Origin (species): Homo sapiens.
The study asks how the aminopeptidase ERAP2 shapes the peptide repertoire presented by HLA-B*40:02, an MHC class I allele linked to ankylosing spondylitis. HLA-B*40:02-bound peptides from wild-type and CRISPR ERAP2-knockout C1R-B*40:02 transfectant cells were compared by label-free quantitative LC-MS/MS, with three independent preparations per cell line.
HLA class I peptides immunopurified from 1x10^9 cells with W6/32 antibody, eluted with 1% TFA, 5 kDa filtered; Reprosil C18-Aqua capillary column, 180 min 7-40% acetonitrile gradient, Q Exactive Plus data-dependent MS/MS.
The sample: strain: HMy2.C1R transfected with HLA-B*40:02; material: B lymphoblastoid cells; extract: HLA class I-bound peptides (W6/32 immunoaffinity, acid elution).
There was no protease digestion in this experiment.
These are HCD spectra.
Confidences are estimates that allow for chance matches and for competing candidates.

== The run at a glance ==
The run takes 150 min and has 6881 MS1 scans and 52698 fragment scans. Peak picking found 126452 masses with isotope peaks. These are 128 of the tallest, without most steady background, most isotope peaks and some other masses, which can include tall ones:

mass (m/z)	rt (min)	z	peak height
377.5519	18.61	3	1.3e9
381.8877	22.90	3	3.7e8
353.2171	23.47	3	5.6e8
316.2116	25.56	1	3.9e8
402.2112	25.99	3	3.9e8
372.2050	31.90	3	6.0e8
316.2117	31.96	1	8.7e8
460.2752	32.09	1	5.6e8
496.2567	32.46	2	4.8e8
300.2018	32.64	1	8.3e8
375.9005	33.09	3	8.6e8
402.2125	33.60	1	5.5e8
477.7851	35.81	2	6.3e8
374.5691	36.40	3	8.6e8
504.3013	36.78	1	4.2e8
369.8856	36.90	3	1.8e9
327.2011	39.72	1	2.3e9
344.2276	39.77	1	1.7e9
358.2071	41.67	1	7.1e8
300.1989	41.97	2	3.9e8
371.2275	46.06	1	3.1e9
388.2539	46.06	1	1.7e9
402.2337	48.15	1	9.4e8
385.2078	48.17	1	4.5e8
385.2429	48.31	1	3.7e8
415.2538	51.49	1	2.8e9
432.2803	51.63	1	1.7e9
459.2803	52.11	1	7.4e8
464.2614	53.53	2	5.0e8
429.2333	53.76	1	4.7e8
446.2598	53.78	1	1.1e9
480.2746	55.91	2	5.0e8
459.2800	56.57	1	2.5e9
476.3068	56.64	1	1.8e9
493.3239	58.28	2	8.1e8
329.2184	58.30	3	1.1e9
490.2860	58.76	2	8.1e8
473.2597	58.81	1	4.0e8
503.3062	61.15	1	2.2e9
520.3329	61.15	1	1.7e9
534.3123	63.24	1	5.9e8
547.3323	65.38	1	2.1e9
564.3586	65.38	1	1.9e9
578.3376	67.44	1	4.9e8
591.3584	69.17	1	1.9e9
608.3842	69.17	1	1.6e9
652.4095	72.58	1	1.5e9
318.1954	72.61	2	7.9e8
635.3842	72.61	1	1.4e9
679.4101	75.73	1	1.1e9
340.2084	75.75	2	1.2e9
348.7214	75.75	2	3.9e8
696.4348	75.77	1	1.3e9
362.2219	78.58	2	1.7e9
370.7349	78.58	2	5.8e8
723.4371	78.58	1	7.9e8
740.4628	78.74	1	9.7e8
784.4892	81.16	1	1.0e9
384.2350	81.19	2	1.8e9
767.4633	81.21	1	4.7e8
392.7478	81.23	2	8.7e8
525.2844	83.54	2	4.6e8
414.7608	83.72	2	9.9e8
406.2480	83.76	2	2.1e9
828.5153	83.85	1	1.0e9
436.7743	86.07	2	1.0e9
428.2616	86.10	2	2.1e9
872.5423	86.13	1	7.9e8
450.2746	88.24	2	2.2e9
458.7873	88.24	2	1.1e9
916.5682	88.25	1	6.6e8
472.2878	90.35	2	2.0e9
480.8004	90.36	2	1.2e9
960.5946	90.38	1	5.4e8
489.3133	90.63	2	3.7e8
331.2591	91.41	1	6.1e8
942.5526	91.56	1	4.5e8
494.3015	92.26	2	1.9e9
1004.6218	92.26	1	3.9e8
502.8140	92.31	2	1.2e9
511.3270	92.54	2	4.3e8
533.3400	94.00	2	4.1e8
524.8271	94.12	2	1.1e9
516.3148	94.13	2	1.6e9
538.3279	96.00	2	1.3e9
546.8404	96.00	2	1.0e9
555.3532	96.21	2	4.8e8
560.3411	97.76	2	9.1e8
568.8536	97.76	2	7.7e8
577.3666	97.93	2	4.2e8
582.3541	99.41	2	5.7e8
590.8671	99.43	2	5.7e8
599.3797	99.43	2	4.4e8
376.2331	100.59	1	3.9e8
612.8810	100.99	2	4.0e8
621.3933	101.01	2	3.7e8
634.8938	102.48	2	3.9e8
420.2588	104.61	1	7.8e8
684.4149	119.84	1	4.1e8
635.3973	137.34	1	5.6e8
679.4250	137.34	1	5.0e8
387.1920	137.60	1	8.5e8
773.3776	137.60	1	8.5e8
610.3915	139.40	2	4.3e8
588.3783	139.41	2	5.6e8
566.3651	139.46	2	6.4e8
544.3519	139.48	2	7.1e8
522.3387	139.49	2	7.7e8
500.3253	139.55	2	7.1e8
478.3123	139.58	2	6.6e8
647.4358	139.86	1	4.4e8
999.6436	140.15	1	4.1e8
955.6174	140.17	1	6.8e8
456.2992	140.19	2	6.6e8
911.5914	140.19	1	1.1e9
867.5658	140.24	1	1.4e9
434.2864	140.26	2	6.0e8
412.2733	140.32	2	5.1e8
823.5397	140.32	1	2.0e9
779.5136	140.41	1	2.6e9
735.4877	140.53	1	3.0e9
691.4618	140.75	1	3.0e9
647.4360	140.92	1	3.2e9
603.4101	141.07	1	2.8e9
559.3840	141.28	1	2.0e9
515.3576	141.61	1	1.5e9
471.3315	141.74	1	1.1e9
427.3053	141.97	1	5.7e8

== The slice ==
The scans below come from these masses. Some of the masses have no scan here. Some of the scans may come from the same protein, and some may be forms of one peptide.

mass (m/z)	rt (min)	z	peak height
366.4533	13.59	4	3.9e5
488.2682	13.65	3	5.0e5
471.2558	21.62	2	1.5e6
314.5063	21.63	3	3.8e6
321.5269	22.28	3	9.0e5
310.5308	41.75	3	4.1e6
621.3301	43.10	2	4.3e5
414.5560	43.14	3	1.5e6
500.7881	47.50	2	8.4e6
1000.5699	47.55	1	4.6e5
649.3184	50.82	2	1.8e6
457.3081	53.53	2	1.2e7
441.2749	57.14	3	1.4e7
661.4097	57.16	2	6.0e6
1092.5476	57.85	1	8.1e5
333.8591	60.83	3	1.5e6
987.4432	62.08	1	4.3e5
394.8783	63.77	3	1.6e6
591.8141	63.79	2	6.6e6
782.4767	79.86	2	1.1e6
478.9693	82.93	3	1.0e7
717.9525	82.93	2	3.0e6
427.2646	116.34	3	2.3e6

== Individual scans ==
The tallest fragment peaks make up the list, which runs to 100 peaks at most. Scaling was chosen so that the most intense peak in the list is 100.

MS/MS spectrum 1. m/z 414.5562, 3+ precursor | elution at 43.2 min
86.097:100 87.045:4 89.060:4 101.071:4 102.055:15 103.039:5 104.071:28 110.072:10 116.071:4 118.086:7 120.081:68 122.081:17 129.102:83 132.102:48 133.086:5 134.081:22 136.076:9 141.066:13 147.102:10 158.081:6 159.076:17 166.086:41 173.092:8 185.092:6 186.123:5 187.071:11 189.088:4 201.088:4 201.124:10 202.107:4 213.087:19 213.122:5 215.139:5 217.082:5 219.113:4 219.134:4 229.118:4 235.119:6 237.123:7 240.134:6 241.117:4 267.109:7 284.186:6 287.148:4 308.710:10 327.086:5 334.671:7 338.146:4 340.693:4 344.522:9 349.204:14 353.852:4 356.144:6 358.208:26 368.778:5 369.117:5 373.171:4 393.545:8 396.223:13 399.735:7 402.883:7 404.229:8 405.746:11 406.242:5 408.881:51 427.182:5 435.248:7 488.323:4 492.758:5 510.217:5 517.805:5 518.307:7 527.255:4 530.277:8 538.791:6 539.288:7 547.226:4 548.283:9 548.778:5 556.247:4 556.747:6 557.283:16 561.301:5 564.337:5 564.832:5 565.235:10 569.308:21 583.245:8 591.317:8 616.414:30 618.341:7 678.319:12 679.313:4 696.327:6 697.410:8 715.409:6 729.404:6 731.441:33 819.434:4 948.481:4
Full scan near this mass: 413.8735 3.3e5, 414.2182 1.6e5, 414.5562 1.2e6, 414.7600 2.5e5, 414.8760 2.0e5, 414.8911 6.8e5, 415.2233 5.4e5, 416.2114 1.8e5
Fragment ions:
166.086,y1
237.123,y2
569.308,y5
697.410,y6
349.204,y6++
399.735,y7++
435.248,y8++
492.758,y9++
557.283,y10++
373.171,b3
538.791,b10++
219.113,y2-H2O
340.693,y6-NH3++
548.283,y10-H2O++
240.134,b2-H2O
241.117,b2-NH3
356.144,b3-NH3
427.182,b4-NH3
530.277,b10-NH3++
408.881,prec-NH3+++
358.208,int(ATKG)
404.229,int(GKFA)
102.055,imm. E
120.081,imm. F
539.288,b10++ M+1
Match: KEDATKGKFAF (confidence 99%)

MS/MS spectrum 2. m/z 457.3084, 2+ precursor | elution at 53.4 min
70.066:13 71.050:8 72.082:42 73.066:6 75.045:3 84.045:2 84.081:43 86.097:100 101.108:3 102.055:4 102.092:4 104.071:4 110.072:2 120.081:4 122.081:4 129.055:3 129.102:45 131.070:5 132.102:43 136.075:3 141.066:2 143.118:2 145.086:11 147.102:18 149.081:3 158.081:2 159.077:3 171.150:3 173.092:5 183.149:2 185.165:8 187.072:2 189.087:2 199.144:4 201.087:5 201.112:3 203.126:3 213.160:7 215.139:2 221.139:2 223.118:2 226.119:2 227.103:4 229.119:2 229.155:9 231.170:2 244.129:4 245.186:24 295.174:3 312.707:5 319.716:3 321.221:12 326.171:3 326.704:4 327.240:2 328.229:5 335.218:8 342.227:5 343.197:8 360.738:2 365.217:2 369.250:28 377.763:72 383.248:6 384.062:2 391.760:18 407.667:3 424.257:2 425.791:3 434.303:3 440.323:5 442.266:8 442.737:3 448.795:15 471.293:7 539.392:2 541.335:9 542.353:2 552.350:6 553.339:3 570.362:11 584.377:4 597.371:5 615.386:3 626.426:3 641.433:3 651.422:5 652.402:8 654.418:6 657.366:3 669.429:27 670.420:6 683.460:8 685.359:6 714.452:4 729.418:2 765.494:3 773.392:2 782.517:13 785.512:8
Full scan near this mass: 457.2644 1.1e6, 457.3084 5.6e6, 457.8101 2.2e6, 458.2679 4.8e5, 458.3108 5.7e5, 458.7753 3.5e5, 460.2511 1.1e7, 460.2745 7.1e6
Fragment ions:
132.102,y1
245.186,y2
785.512,y7
244.129,b2
343.197,b3
471.293,b4
570.362,b5
669.429,b6
335.218,b6++
782.517,b7
391.760,b7++
226.119,b2-H2O
227.103,b2-NH3
326.171,b3-NH3
552.350,b5-H2O
553.339,b5-NH3
651.422,b6-H2O
652.402,b6-NH3
326.704,b6-NH3++
765.494,b7-NH3
383.248,b7-NH3++
101.108,a1
641.433,a6
448.795,prec-NH3++
171.150,int(VV-CO)
185.165,int(VI-CO)
199.144,int(VV)
213.160,int(VI)
327.240,int(VKV)
440.323,int(KVVI)
442.266,int(DVKV)
72.082,imm. V
84.081,imm. K-NH3
86.097,imm. L/I
Match: KDVKVVIL (confidence 99%)

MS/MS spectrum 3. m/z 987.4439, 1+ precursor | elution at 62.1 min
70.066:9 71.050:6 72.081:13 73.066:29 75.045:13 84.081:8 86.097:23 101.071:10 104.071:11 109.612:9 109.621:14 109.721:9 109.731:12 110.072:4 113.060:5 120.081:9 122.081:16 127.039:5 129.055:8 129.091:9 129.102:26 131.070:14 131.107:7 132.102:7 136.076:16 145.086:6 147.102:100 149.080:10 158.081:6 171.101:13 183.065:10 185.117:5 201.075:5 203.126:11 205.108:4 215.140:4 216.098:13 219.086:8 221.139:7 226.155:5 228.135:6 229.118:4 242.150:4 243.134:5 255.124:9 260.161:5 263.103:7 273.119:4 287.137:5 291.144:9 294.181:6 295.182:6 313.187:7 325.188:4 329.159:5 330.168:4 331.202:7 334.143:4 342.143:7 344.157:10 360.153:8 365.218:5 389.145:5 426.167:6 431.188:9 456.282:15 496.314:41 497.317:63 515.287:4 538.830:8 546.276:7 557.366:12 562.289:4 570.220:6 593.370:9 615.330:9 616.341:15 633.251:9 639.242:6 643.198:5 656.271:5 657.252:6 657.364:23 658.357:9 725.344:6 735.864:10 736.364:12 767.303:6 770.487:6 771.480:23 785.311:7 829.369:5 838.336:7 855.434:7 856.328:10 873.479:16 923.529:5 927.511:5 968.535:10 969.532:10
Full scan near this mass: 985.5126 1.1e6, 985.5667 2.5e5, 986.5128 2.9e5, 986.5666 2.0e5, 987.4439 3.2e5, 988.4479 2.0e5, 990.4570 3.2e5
Fragment ions:
132.102,y1
331.202,y3
562.289,y6
725.344,y7
263.103,b2
426.167,b3
570.220,b5
657.252,b6
785.311,b7
313.187,y3-H2O
639.242,b6-H2O
767.303,b7-H2O
838.336,b8-H2O
86.097,imm. L/I
101.071,imm. Q
120.081,imm. F
136.076,imm. Y
Match: FDYSGSQAI (confidence 90%)

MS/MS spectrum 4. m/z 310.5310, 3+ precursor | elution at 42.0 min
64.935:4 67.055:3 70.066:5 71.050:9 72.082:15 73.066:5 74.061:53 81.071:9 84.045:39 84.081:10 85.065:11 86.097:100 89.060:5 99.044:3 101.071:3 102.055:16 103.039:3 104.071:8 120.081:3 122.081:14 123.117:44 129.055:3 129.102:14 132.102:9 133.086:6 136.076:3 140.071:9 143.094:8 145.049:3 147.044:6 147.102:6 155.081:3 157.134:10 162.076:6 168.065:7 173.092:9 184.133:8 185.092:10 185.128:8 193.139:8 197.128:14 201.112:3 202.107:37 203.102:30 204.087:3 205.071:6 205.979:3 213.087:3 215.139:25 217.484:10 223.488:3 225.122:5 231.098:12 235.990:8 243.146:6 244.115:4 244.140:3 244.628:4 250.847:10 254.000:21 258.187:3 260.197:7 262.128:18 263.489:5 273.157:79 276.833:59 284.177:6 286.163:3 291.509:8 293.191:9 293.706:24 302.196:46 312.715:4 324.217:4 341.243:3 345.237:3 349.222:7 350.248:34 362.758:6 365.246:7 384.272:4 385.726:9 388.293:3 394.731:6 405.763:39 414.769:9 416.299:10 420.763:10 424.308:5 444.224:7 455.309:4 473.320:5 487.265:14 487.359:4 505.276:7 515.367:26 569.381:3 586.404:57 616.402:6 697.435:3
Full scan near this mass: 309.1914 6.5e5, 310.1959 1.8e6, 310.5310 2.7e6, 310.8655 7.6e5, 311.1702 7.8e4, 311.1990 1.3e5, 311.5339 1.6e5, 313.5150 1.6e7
Fragment ions:
132.102,y1
260.197,y2
416.299,y3
515.367,y4
258.187,y4++
586.404,y5
293.706,y5++
350.248,y6++
414.769,y7++
231.098,b2
569.381,y5-NH3
405.763,y7-H2O++
213.087,b2-H2O
74.061,a1
203.102,a2
384.272,int(VRK)
455.309,int(AVRK)
72.082,imm. V
84.045,imm. E-H2O
84.081,imm. K-NH3
86.097,imm. L/I
102.055,imm. E
Match: TELAVRKL (confidence 99%)

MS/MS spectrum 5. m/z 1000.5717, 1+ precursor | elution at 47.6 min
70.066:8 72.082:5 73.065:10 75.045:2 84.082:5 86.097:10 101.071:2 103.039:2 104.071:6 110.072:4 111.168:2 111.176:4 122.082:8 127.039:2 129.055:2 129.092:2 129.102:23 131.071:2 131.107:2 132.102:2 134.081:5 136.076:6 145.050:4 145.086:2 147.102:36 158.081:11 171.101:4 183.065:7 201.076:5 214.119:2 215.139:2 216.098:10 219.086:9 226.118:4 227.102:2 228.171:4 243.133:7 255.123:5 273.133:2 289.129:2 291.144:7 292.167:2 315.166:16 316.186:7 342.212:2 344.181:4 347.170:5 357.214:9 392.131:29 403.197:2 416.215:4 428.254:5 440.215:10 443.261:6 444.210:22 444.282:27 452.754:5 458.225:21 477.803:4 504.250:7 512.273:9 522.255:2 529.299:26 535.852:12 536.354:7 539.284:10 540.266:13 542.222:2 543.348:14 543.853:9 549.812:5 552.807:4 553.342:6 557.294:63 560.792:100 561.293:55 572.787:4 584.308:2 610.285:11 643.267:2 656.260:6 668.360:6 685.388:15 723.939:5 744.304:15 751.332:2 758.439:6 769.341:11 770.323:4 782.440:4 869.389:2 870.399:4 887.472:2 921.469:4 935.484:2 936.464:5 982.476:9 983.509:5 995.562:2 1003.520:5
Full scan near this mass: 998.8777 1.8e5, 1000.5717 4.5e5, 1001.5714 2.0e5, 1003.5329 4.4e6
Fragment ions:
132.102,y1
316.186,y3
444.282,y4
543.348,y5
758.439,y7
887.472,y8
243.133,b2
344.181,b3
458.225,b4
557.294,b5
685.388,b6
782.440,b7
440.215,b4-H2O
539.284,b5-H2O
540.266,b5-NH3
668.360,b6-NH3
215.139,a2
529.299,a5
315.166,int(TNV)
342.212,int(NVK)
443.261,int(TNVK)
444.210,int(ETNV)
70.066,imm. P
72.082,imm. V
84.082,imm. K-NH3
86.097,imm. L/I
Match: IETNVKPSI (confidence 99%)

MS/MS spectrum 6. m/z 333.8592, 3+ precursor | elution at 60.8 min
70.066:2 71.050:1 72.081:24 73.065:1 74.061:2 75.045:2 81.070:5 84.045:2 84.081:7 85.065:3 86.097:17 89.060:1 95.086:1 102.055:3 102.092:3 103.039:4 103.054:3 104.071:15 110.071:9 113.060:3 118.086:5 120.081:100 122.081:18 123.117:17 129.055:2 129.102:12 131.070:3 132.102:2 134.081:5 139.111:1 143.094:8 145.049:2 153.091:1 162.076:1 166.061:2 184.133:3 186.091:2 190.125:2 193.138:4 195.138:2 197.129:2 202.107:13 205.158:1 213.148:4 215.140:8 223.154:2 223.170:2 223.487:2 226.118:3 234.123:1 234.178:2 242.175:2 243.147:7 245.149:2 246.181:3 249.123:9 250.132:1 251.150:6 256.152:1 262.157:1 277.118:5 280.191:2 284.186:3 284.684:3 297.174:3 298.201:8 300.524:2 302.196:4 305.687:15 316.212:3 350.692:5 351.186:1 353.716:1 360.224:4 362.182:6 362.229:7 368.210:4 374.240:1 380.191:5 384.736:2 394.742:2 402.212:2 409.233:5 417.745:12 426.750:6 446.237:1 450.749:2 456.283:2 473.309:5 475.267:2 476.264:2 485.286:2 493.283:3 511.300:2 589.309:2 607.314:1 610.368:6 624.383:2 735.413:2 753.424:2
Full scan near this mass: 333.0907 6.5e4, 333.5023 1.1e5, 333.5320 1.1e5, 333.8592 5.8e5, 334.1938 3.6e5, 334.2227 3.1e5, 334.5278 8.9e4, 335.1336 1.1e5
Fragment ions:
118.086,y1
246.181,y2
360.224,y3
473.309,y4
610.368,y5
305.687,y5++
362.229,y6++
426.750,y7++
277.118,b2
456.283,y4-NH3
297.174,y5-NH3++
353.716,y6-NH3++
417.745,y7-H2O++
249.123,a2
223.154,int(IH-CO)
243.147,int(NK)
251.150,int(IH)
362.182,int(EIH-H2O)
380.191,int(EIH)
72.081,imm. V
84.045,imm. E-H2O
84.081,imm. K-NH3
86.097,imm. L/I
102.055,imm. E
110.071,imm. H
120.081,imm. F
Match: FEIHINKV (confidence 99%)

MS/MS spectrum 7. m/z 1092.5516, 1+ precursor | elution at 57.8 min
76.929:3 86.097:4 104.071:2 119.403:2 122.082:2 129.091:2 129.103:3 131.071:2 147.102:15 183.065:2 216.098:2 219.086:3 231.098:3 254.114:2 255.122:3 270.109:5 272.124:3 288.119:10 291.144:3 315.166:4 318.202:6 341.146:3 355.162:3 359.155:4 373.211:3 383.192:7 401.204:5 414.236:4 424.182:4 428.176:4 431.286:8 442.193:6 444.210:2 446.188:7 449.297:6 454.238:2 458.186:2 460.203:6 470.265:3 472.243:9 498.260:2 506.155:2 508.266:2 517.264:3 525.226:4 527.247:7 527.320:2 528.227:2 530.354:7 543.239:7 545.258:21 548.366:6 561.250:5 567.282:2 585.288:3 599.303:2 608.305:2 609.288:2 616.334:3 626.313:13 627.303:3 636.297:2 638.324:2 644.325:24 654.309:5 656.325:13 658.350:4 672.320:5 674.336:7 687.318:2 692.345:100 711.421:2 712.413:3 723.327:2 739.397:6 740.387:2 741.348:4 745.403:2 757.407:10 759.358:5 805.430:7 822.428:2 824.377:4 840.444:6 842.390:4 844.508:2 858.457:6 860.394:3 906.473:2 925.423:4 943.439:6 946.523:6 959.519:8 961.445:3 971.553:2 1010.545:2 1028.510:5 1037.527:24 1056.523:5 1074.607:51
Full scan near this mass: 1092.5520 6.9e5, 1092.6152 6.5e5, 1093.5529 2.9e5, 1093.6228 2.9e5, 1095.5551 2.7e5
Fragment ions:
508.266,y5
692.345,y7
805.430,y8
906.473,y9
288.119,b3
401.204,b4
498.260,b5
585.288,b6
672.320,b7
759.358,b8
860.394,b9
961.445,b10
674.336,y7-H2O
567.282,b6-H2O
654.309,b7-H2O
741.348,b8-H2O
842.390,b9-H2O
943.439,b10-H2O
373.211,a4
470.265,a5
644.325,a7
254.114,int(PSS-H2O)
272.124,int(PSS)
359.155,int(PSSS)
460.203,int(PSSST)
561.250,int(PSSSTT)
86.097,imm. L/I
Match: GETLPSSSTTL (confidence 90%)

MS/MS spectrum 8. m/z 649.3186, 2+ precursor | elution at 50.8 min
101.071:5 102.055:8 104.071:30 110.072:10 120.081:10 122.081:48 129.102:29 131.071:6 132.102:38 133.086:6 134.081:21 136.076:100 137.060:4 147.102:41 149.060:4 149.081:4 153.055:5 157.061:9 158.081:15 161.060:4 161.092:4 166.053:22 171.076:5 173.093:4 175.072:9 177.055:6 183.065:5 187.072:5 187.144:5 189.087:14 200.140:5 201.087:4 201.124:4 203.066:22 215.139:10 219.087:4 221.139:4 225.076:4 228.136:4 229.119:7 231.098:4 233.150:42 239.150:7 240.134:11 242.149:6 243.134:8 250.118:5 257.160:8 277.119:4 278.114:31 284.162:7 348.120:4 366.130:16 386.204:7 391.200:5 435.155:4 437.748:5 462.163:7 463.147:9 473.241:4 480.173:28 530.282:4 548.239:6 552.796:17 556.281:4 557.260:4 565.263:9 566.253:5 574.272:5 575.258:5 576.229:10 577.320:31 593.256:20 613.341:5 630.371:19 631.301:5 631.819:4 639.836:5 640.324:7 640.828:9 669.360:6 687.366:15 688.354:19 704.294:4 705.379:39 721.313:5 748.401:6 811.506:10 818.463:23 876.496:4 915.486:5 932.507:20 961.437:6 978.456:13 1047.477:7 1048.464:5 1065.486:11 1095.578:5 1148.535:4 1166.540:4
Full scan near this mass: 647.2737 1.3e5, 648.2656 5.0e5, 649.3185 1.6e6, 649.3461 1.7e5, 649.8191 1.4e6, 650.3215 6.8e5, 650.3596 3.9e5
Fragment ions:
132.102,y1
233.150,y2
577.320,y5
705.379,y6
818.463,y7
932.507,y8
1095.578,y9
203.066,b2
366.130,b3
480.173,b4
593.256,b5
721.313,b6
978.456,b8
1065.486,b9
1166.540,b10
215.139,y2-H2O
687.366,y6-H2O
688.354,y6-NH3
915.486,y8-NH3
348.120,b3-H2O
462.163,b4-H2O
463.147,b4-NH3
576.229,b5-NH3
704.294,b6-NH3
1047.477,b9-H2O
1048.464,b9-NH3
575.258,b10-NH3++
175.072,a2
565.263,a5
161.092,int(ST-CO)
171.076,int(ST-H2O)
189.087,int(ST)
200.140,int(NI-CO)
228.136,int(NI)
242.149,int(IQ)
250.118,int(YN-CO)
257.160,int(QK)
278.114,int(YN)
386.204,int(QKE)
391.200,int(YNI)
101.071,imm. Q
102.055,imm. E
136.076,imm. Y
Match: SDYNIQKESTL (confidence 99%)

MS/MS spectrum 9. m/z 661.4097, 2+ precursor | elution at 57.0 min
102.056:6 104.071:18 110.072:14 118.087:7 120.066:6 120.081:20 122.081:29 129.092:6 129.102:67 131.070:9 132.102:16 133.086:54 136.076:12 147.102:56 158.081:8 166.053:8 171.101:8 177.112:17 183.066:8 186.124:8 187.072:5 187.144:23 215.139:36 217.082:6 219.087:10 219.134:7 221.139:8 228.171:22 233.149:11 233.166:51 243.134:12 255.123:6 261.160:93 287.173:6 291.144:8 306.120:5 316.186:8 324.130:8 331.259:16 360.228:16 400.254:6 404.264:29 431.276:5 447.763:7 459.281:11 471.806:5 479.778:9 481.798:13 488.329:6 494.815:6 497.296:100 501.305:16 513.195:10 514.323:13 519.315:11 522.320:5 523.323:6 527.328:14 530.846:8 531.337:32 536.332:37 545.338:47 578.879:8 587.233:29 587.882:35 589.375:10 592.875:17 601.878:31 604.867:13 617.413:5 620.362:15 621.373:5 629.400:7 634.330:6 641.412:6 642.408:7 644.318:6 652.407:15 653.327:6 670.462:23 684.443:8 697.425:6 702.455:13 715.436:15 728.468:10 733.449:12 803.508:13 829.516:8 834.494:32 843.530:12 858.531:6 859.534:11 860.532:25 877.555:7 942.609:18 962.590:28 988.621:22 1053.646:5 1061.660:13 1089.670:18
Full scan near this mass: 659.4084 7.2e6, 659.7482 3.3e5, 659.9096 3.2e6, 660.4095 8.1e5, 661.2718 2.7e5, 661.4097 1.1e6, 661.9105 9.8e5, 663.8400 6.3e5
Fragment ions:
120.066,y1
233.149,y2
519.315,y5
620.362,y6
733.449,y7
834.494,y8
962.590,y9
481.798,y9++
1061.660,y10
531.337,y10++
604.867,y11++
261.160,b2
360.228,b3
488.329,b4
589.375,b5
702.455,b6
803.508,b7
860.532,b8
988.621,b9
494.815,b9++
1089.670,b10
545.338,b10++
601.878,b11++
102.056,y1-H2O
215.139,y2-H2O
316.186,y3-H2O
501.305,y5-H2O
715.436,y7-H2O
522.320,y10-H2O++
684.443,b6-H2O
536.332,b10-H2O++
592.875,b11-H2O++
233.166,a2
652.407,prec-H2O++
186.124,int(GK)
228.171,int(VK)
287.173,int(TGK)
400.254,int(LTGK)
120.081,imm. F
Match: IFVKTLTGKTIT (confidence 99%)

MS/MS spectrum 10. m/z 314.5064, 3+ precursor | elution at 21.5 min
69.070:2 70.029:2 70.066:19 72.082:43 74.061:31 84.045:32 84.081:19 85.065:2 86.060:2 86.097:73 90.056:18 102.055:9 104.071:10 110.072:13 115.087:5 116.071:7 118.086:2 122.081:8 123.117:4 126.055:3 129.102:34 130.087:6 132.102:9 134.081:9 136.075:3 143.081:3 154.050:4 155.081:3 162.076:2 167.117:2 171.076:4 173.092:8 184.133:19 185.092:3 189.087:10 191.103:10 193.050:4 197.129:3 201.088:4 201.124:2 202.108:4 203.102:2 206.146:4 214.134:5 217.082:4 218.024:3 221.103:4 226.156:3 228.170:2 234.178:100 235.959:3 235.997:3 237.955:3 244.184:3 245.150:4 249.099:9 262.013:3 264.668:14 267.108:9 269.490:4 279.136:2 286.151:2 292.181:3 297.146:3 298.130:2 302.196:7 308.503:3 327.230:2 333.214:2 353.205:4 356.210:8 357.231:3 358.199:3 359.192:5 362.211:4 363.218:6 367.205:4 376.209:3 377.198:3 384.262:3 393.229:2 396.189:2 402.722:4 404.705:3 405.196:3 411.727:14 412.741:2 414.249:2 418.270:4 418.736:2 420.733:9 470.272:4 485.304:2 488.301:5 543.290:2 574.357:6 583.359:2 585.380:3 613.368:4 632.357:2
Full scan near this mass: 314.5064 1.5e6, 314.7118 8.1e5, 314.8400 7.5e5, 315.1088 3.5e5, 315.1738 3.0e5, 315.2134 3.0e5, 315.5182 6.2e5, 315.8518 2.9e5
Fragment ions:
90.056,y1
191.103,y2
418.270,y4
574.357,y6
356.210,y7++
420.733,y8++
376.209,b7++
173.092,y2-H2O
201.124,y4-NH3++
411.727,y8-H2O++
367.205,b7-H2O++
74.061,a1
203.102,a2
308.503,prec-H2O+++
384.262,int(GVKV)
72.082,imm. V
84.045,imm. E-H2O
84.081,imm. K-NH3
102.055,imm. E
110.072,imm. H
Match: TEHGVKVTA (confidence 99%)

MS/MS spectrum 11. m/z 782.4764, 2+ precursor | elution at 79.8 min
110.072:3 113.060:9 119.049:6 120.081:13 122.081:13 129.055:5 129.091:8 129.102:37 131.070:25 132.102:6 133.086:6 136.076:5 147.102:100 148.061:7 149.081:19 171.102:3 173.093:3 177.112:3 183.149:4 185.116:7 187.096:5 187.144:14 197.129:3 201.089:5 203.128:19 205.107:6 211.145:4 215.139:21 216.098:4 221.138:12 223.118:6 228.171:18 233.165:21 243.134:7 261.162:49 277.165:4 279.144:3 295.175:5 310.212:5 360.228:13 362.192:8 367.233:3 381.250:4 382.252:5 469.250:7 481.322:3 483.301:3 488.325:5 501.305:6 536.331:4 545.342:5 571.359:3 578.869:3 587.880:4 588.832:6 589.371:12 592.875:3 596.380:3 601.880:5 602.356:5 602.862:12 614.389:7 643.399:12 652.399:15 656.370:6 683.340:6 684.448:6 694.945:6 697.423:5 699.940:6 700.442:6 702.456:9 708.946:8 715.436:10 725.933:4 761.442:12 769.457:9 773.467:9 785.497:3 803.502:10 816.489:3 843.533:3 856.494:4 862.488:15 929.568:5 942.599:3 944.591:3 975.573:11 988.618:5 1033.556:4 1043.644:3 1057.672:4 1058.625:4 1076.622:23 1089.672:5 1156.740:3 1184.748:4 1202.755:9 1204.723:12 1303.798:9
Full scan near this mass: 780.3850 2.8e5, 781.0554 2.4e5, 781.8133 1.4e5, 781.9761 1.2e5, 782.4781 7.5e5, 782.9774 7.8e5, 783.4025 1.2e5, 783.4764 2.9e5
Compared with scan 9, this peptide measures about 242.13 Da heavier. Shared peaks include that scan's b4, b5, b6, b7, b9, b10, b10++ and b11++. Shifted by that mass: that scan's y1 to 362.192 (y3 here), y5 to 761.442 (y7 here), y6 to 862.488 (y8 here), y7 to 975.573 (y9 here), y8 to 1076.622 (y10 here).
Fragment ions:
148.061,y1
362.192,y3
761.442,y7
862.488,y8
975.573,y9
1076.622,y10
1204.723,y11
602.862,y11++
725.933,y13++
261.162,b2
360.228,b3
488.325,b4
589.371,b5
702.456,b6
803.502,b7
988.618,b9
1089.672,b10
545.342,b10++
1202.755,b11
601.880,b11++
1303.798,b12
652.399,b12++
708.946,b13++
243.134,y2-H2O
571.359,b5-H2O
684.448,b6-H2O
785.497,b7-H2O
536.331,b10-H2O++
1184.748,b11-H2O
592.875,b11-H2O++
643.399,b12-H2O++
699.940,b13-H2O++
700.442,b13-NH3++
233.165,a2
773.467,prec-H2O++
187.144,int(TL-CO)
197.129,int(TL-H2O)
215.139,int(TL)
228.171,int(VK)
120.081,imm. F
Match: IFVKTLTGKTITLE (confidence 90%)

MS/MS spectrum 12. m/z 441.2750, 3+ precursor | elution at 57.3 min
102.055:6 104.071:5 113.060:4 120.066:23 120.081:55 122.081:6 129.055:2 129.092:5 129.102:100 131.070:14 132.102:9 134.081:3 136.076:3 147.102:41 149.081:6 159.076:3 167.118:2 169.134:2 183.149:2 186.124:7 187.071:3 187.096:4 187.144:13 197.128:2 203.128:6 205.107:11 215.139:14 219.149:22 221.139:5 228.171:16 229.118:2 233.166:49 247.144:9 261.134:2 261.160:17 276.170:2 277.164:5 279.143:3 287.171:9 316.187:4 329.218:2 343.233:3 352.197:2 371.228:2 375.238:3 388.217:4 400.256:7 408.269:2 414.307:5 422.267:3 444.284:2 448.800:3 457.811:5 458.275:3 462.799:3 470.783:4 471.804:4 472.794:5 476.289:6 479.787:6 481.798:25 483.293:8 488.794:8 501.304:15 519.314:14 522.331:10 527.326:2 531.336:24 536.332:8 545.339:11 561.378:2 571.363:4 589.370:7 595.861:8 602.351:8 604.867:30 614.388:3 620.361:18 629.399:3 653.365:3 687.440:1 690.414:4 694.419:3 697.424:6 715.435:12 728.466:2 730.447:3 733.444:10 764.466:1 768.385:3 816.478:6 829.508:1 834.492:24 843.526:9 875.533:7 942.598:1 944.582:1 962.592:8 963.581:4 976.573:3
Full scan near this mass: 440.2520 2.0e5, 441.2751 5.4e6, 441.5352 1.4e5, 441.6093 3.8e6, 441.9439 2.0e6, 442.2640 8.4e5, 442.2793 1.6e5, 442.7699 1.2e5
The same neutral mass as scan 9, in a different charge state and at about the same time. Recurring here: that scan's y5, y6, y7, y8, y9, y9++, y10++ and y11++.
Fragment ions:
120.066,y1
519.314,y5
620.361,y6
733.444,y7
834.492,y8
962.592,y9
481.798,y9++
531.336,y10++
604.867,y11++
261.160,b2
589.370,b5
545.339,b10++
102.055,y1-H2O
215.139,y2-H2O
316.187,y3-H2O
444.284,y4-H2O
501.304,y5-H2O
602.351,y6-H2O
715.435,y7-H2O
816.478,y8-H2O
944.582,y9-H2O
472.794,y9-H2O++
522.331,y10-H2O++
595.861,y11-H2O++
571.363,b5-H2O
536.332,b10-H2O++
233.166,a2
561.378,a5
159.076,int(TG)
186.124,int(GK)
219.149,int(FV-CO)
228.171,int(VK)
247.144,int(FV)
287.171,int(TGK)
329.218,int(VKT)
343.233,int(KTL)
375.238,int(FVK)
388.217,int(TGKT)
400.256,int(LTGK)
476.289,int(FVKT)
120.081,imm. F
Match: IFVKTLTGKTIT (confidence 99%)

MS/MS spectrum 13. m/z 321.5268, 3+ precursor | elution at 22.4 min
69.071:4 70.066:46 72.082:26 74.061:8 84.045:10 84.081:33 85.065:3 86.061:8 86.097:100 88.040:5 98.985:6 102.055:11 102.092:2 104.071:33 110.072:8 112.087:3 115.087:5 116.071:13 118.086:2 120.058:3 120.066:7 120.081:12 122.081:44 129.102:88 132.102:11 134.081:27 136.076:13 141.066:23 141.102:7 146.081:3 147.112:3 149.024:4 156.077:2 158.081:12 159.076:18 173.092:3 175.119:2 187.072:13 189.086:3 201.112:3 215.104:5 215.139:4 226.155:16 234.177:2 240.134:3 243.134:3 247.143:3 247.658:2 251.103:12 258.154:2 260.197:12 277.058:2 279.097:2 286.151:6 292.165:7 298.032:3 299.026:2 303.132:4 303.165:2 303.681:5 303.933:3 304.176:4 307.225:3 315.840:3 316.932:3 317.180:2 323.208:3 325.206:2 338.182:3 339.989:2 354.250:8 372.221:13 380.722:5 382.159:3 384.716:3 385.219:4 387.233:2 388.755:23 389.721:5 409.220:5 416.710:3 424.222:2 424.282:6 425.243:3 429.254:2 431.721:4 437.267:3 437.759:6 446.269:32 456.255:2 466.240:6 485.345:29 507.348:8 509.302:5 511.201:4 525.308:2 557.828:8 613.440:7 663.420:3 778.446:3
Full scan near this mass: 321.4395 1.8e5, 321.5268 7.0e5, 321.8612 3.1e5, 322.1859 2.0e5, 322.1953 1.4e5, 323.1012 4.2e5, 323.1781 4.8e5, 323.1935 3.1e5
Fragment ions:
132.102,y1
260.197,y2
485.345,y4
613.440,y5
307.225,y5++
388.755,y6++
446.269,y7++
187.072,b2
437.267,y7-H2O++
437.759,y7-NH3++
159.076,a2
354.250,int(KPK)
70.066,imm. P
84.081,imm. K-NH3
86.097,imm. L/I
88.040,imm. D
136.076,imm. Y
Match: ADYKPKKI (confidence 95%)

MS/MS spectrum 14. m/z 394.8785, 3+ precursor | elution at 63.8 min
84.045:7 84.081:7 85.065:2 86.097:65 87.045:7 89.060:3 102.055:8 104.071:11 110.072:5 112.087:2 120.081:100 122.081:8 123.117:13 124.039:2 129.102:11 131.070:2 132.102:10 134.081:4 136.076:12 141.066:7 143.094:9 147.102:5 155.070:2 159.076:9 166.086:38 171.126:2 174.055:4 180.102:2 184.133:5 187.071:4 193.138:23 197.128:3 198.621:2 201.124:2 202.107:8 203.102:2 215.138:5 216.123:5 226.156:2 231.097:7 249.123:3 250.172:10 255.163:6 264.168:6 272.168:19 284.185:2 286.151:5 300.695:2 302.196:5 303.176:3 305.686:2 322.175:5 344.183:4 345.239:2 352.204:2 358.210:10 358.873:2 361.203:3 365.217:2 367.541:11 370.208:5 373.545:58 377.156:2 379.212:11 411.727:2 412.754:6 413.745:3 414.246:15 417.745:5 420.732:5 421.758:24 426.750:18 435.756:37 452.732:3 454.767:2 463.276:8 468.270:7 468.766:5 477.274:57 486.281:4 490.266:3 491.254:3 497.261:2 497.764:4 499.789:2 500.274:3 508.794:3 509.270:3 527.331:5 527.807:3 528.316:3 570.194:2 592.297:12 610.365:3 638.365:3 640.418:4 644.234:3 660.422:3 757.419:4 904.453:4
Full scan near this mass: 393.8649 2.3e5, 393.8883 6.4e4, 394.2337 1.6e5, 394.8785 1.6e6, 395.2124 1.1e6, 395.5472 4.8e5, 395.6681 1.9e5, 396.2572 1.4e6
Fragment ions:
166.086,y1
286.151,b2
414.246,b3
527.331,b4
264.168,b4++
757.419,b6
379.212,b6++
435.756,b7++
509.270,b8++
249.123,y2-CH4SO
592.297,y5-CH4SO
198.621,b3-H2O++
255.163,b4-H2O++
610.365,b5-H2O
305.686,b5-H2O++
370.208,b6-H2O++
426.750,b7-H2O++
373.545,prec-CH4SO+++
344.183,int(LTE)
84.045,imm. E-H2O
84.081,imm. K-NH3
86.097,imm. L/I
102.055,imm. E
112.087,imm. R-NH3
120.081,imm. F
Match: REKLTELM[Oxidation]F (confidence 99%)

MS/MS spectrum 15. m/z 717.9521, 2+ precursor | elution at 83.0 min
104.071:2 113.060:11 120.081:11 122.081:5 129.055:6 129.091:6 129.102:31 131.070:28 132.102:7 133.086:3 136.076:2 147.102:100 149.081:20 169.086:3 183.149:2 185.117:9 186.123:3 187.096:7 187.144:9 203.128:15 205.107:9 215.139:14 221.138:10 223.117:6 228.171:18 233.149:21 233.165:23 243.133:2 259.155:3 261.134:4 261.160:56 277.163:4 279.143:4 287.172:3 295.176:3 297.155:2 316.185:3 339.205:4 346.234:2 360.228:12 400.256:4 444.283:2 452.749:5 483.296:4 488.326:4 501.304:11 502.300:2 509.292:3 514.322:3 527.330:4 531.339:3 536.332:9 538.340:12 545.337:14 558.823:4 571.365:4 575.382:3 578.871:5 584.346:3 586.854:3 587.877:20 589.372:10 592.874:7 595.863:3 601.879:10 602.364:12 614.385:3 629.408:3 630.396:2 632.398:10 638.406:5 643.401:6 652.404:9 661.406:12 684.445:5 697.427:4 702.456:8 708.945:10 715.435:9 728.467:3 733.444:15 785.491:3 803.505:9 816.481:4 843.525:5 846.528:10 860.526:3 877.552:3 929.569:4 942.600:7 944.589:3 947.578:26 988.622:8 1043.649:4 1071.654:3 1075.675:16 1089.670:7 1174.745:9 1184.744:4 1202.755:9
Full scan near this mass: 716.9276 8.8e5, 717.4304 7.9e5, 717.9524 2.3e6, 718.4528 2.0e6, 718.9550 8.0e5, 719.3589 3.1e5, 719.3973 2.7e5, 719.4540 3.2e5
Compared with scan 9, this peptide measures about 113.08 Da heavier. Shared peaks include scan 9's b5, b6, b7, b8, b9, b10, b10++ and b11++. Shifted by that mass: that scan's y1 to 233.149 (y2 here), y2 to 346.234 (y3 here), y5 to 632.398 (y6 here), y6 to 733.444 (y7 here), y7 to 846.528 (y8 here).
Fragment ions:
132.102,y1
233.149,y2
346.234,y3
575.382,y5
632.398,y6
733.444,y7
846.528,y8
947.578,y9
1075.675,y10
538.340,y10++
1174.745,y11
587.877,y11++
661.406,y12++
261.160,b2
360.228,b3
488.326,b4
589.372,b5
702.456,b6
803.505,b7
860.526,b8
988.622,b9
1089.670,b10
545.337,b10++
1202.755,b11
601.879,b11++
652.404,b12++
215.139,y2-H2O
614.385,y6-H2O
715.435,y7-H2O
929.569,y9-H2O
578.871,y11-H2O++
571.365,b5-H2O
684.445,b6-H2O
785.491,b7-H2O
1071.654,b10-H2O
536.332,b10-H2O++
1184.744,b11-H2O
592.874,b11-H2O++
643.401,b12-H2O++
233.165,a2
708.945,prec-H2O++
186.123,int(GK)
228.171,int(VK)
287.172,int(TGK)
316.185,int(TLT)
400.256,int(LTGK)
444.283,int(KTLT)
120.081,imm. F
Match: IFVKTLTGKTITL (confidence 99%)

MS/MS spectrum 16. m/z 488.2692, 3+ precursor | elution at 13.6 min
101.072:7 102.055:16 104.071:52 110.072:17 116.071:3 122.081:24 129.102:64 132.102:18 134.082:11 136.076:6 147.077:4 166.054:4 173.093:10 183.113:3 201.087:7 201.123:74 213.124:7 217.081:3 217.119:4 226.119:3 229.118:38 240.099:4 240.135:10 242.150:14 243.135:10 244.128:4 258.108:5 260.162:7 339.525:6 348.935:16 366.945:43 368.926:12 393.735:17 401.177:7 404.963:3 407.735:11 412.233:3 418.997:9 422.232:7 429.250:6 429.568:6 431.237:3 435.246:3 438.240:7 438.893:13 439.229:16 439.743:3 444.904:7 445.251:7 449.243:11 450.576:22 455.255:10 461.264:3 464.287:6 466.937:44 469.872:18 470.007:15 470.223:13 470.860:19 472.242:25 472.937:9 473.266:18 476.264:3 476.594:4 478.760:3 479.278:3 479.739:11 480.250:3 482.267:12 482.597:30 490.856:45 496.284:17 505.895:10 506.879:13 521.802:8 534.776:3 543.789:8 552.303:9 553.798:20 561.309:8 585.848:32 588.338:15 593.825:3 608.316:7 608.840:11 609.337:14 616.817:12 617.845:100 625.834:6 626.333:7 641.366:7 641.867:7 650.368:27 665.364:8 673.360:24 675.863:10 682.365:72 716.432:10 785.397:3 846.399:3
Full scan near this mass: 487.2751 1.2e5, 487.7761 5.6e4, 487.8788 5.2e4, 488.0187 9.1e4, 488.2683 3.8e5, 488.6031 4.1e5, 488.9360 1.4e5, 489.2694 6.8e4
Fragment ions:
132.102,y1
260.162,y2
588.338,y5
716.432,y6
496.284,y8++
553.798,y9++
617.845,y10++
412.233,y10+++
682.365,y11++
229.118,b2
472.242,b4
438.240,b7++
242.150,y2-H2O
243.135,y2-NH3
464.287,y8-CH4SO++
521.802,y9-CH4SO++
585.848,y10-CH4SO++
608.840,y10-H2O++
609.337,y10-NH3++
650.368,y11-CH4SO++
673.360,y11-H2O++
201.123,a2
466.937,prec-CH4SO+++
482.267,prec-H2O+++
482.597,prec-NH3+++
101.072,imm. Q
102.055,imm. E
Match: VEKDM[Oxidation]KKAKEQL (confidence 99%)

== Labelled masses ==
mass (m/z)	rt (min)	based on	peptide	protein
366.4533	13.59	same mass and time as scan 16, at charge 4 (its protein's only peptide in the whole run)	VEKDM[Oxidation]KKAKEQL	FUNDC2 (rests on one peptide)
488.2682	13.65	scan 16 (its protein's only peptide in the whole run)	VEKDM[Oxidation]KKAKEQL	FUNDC2 (rests on one peptide)
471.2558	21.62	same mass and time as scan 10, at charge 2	TEHGVKVTA	CAD
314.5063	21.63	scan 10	TEHGVKVTA	CAD
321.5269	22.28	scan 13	ADYKPKKI	TOP1
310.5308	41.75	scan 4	TELAVRKL	CAD
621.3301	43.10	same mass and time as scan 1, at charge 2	KEDATKGKFAF	TMED10
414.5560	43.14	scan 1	KEDATKGKFAF	TMED10
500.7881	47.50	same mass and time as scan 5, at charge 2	IETNVKPSI	ELP1
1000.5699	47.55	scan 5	IETNVKPSI	ELP1
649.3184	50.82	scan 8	SDYNIQKESTL	UBA52 (or a close relative)
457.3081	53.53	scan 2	KDVKVVIL	UNG
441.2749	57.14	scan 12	IFVKTLTGKTIT	UBA52 (or a close relative)
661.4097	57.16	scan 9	IFVKTLTGKTIT	UBA52 (or a close relative)
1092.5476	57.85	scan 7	GETLPSSSTTL	ZNF451
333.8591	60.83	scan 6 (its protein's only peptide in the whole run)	FEIHINKV	RPGRIP1L (rests on one peptide)
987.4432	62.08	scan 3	FDYSGSQAI	CAD
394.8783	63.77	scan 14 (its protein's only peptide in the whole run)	REKLTELM[Oxidation]F	ACTL6A (or a close relative) (rests on one peptide)
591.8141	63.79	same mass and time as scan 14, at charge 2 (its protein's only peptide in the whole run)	REKLTELM[Oxidation]F	ACTL6A (or a close relative) (rests on one peptide)
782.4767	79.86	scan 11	IFVKTLTGKTITLE	UBA52 (or a close relative)
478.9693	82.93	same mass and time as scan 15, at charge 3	IFVKTLTGKTITL	UBA52 (or a close relative)
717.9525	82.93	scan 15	IFVKTLTGKTITL	UBA52 (or a close relative)
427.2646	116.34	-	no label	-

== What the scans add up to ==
- Scans 3, 4 and 10: 3 peptides of Multifunctional protein CAD (CAD, P27708). These scans cover residues 412-420, 883-890 and 1353-1361 of its 2225 residues.
- Scans 8, 9, 11, 12 and 15: 4 peptides of Ubiquitin-ribosomal protein eL40 fusion protein (UBA52, P62987). These scans cover residues 3-16 and 57-67 of its 128 residues. Each could also come from a close relative.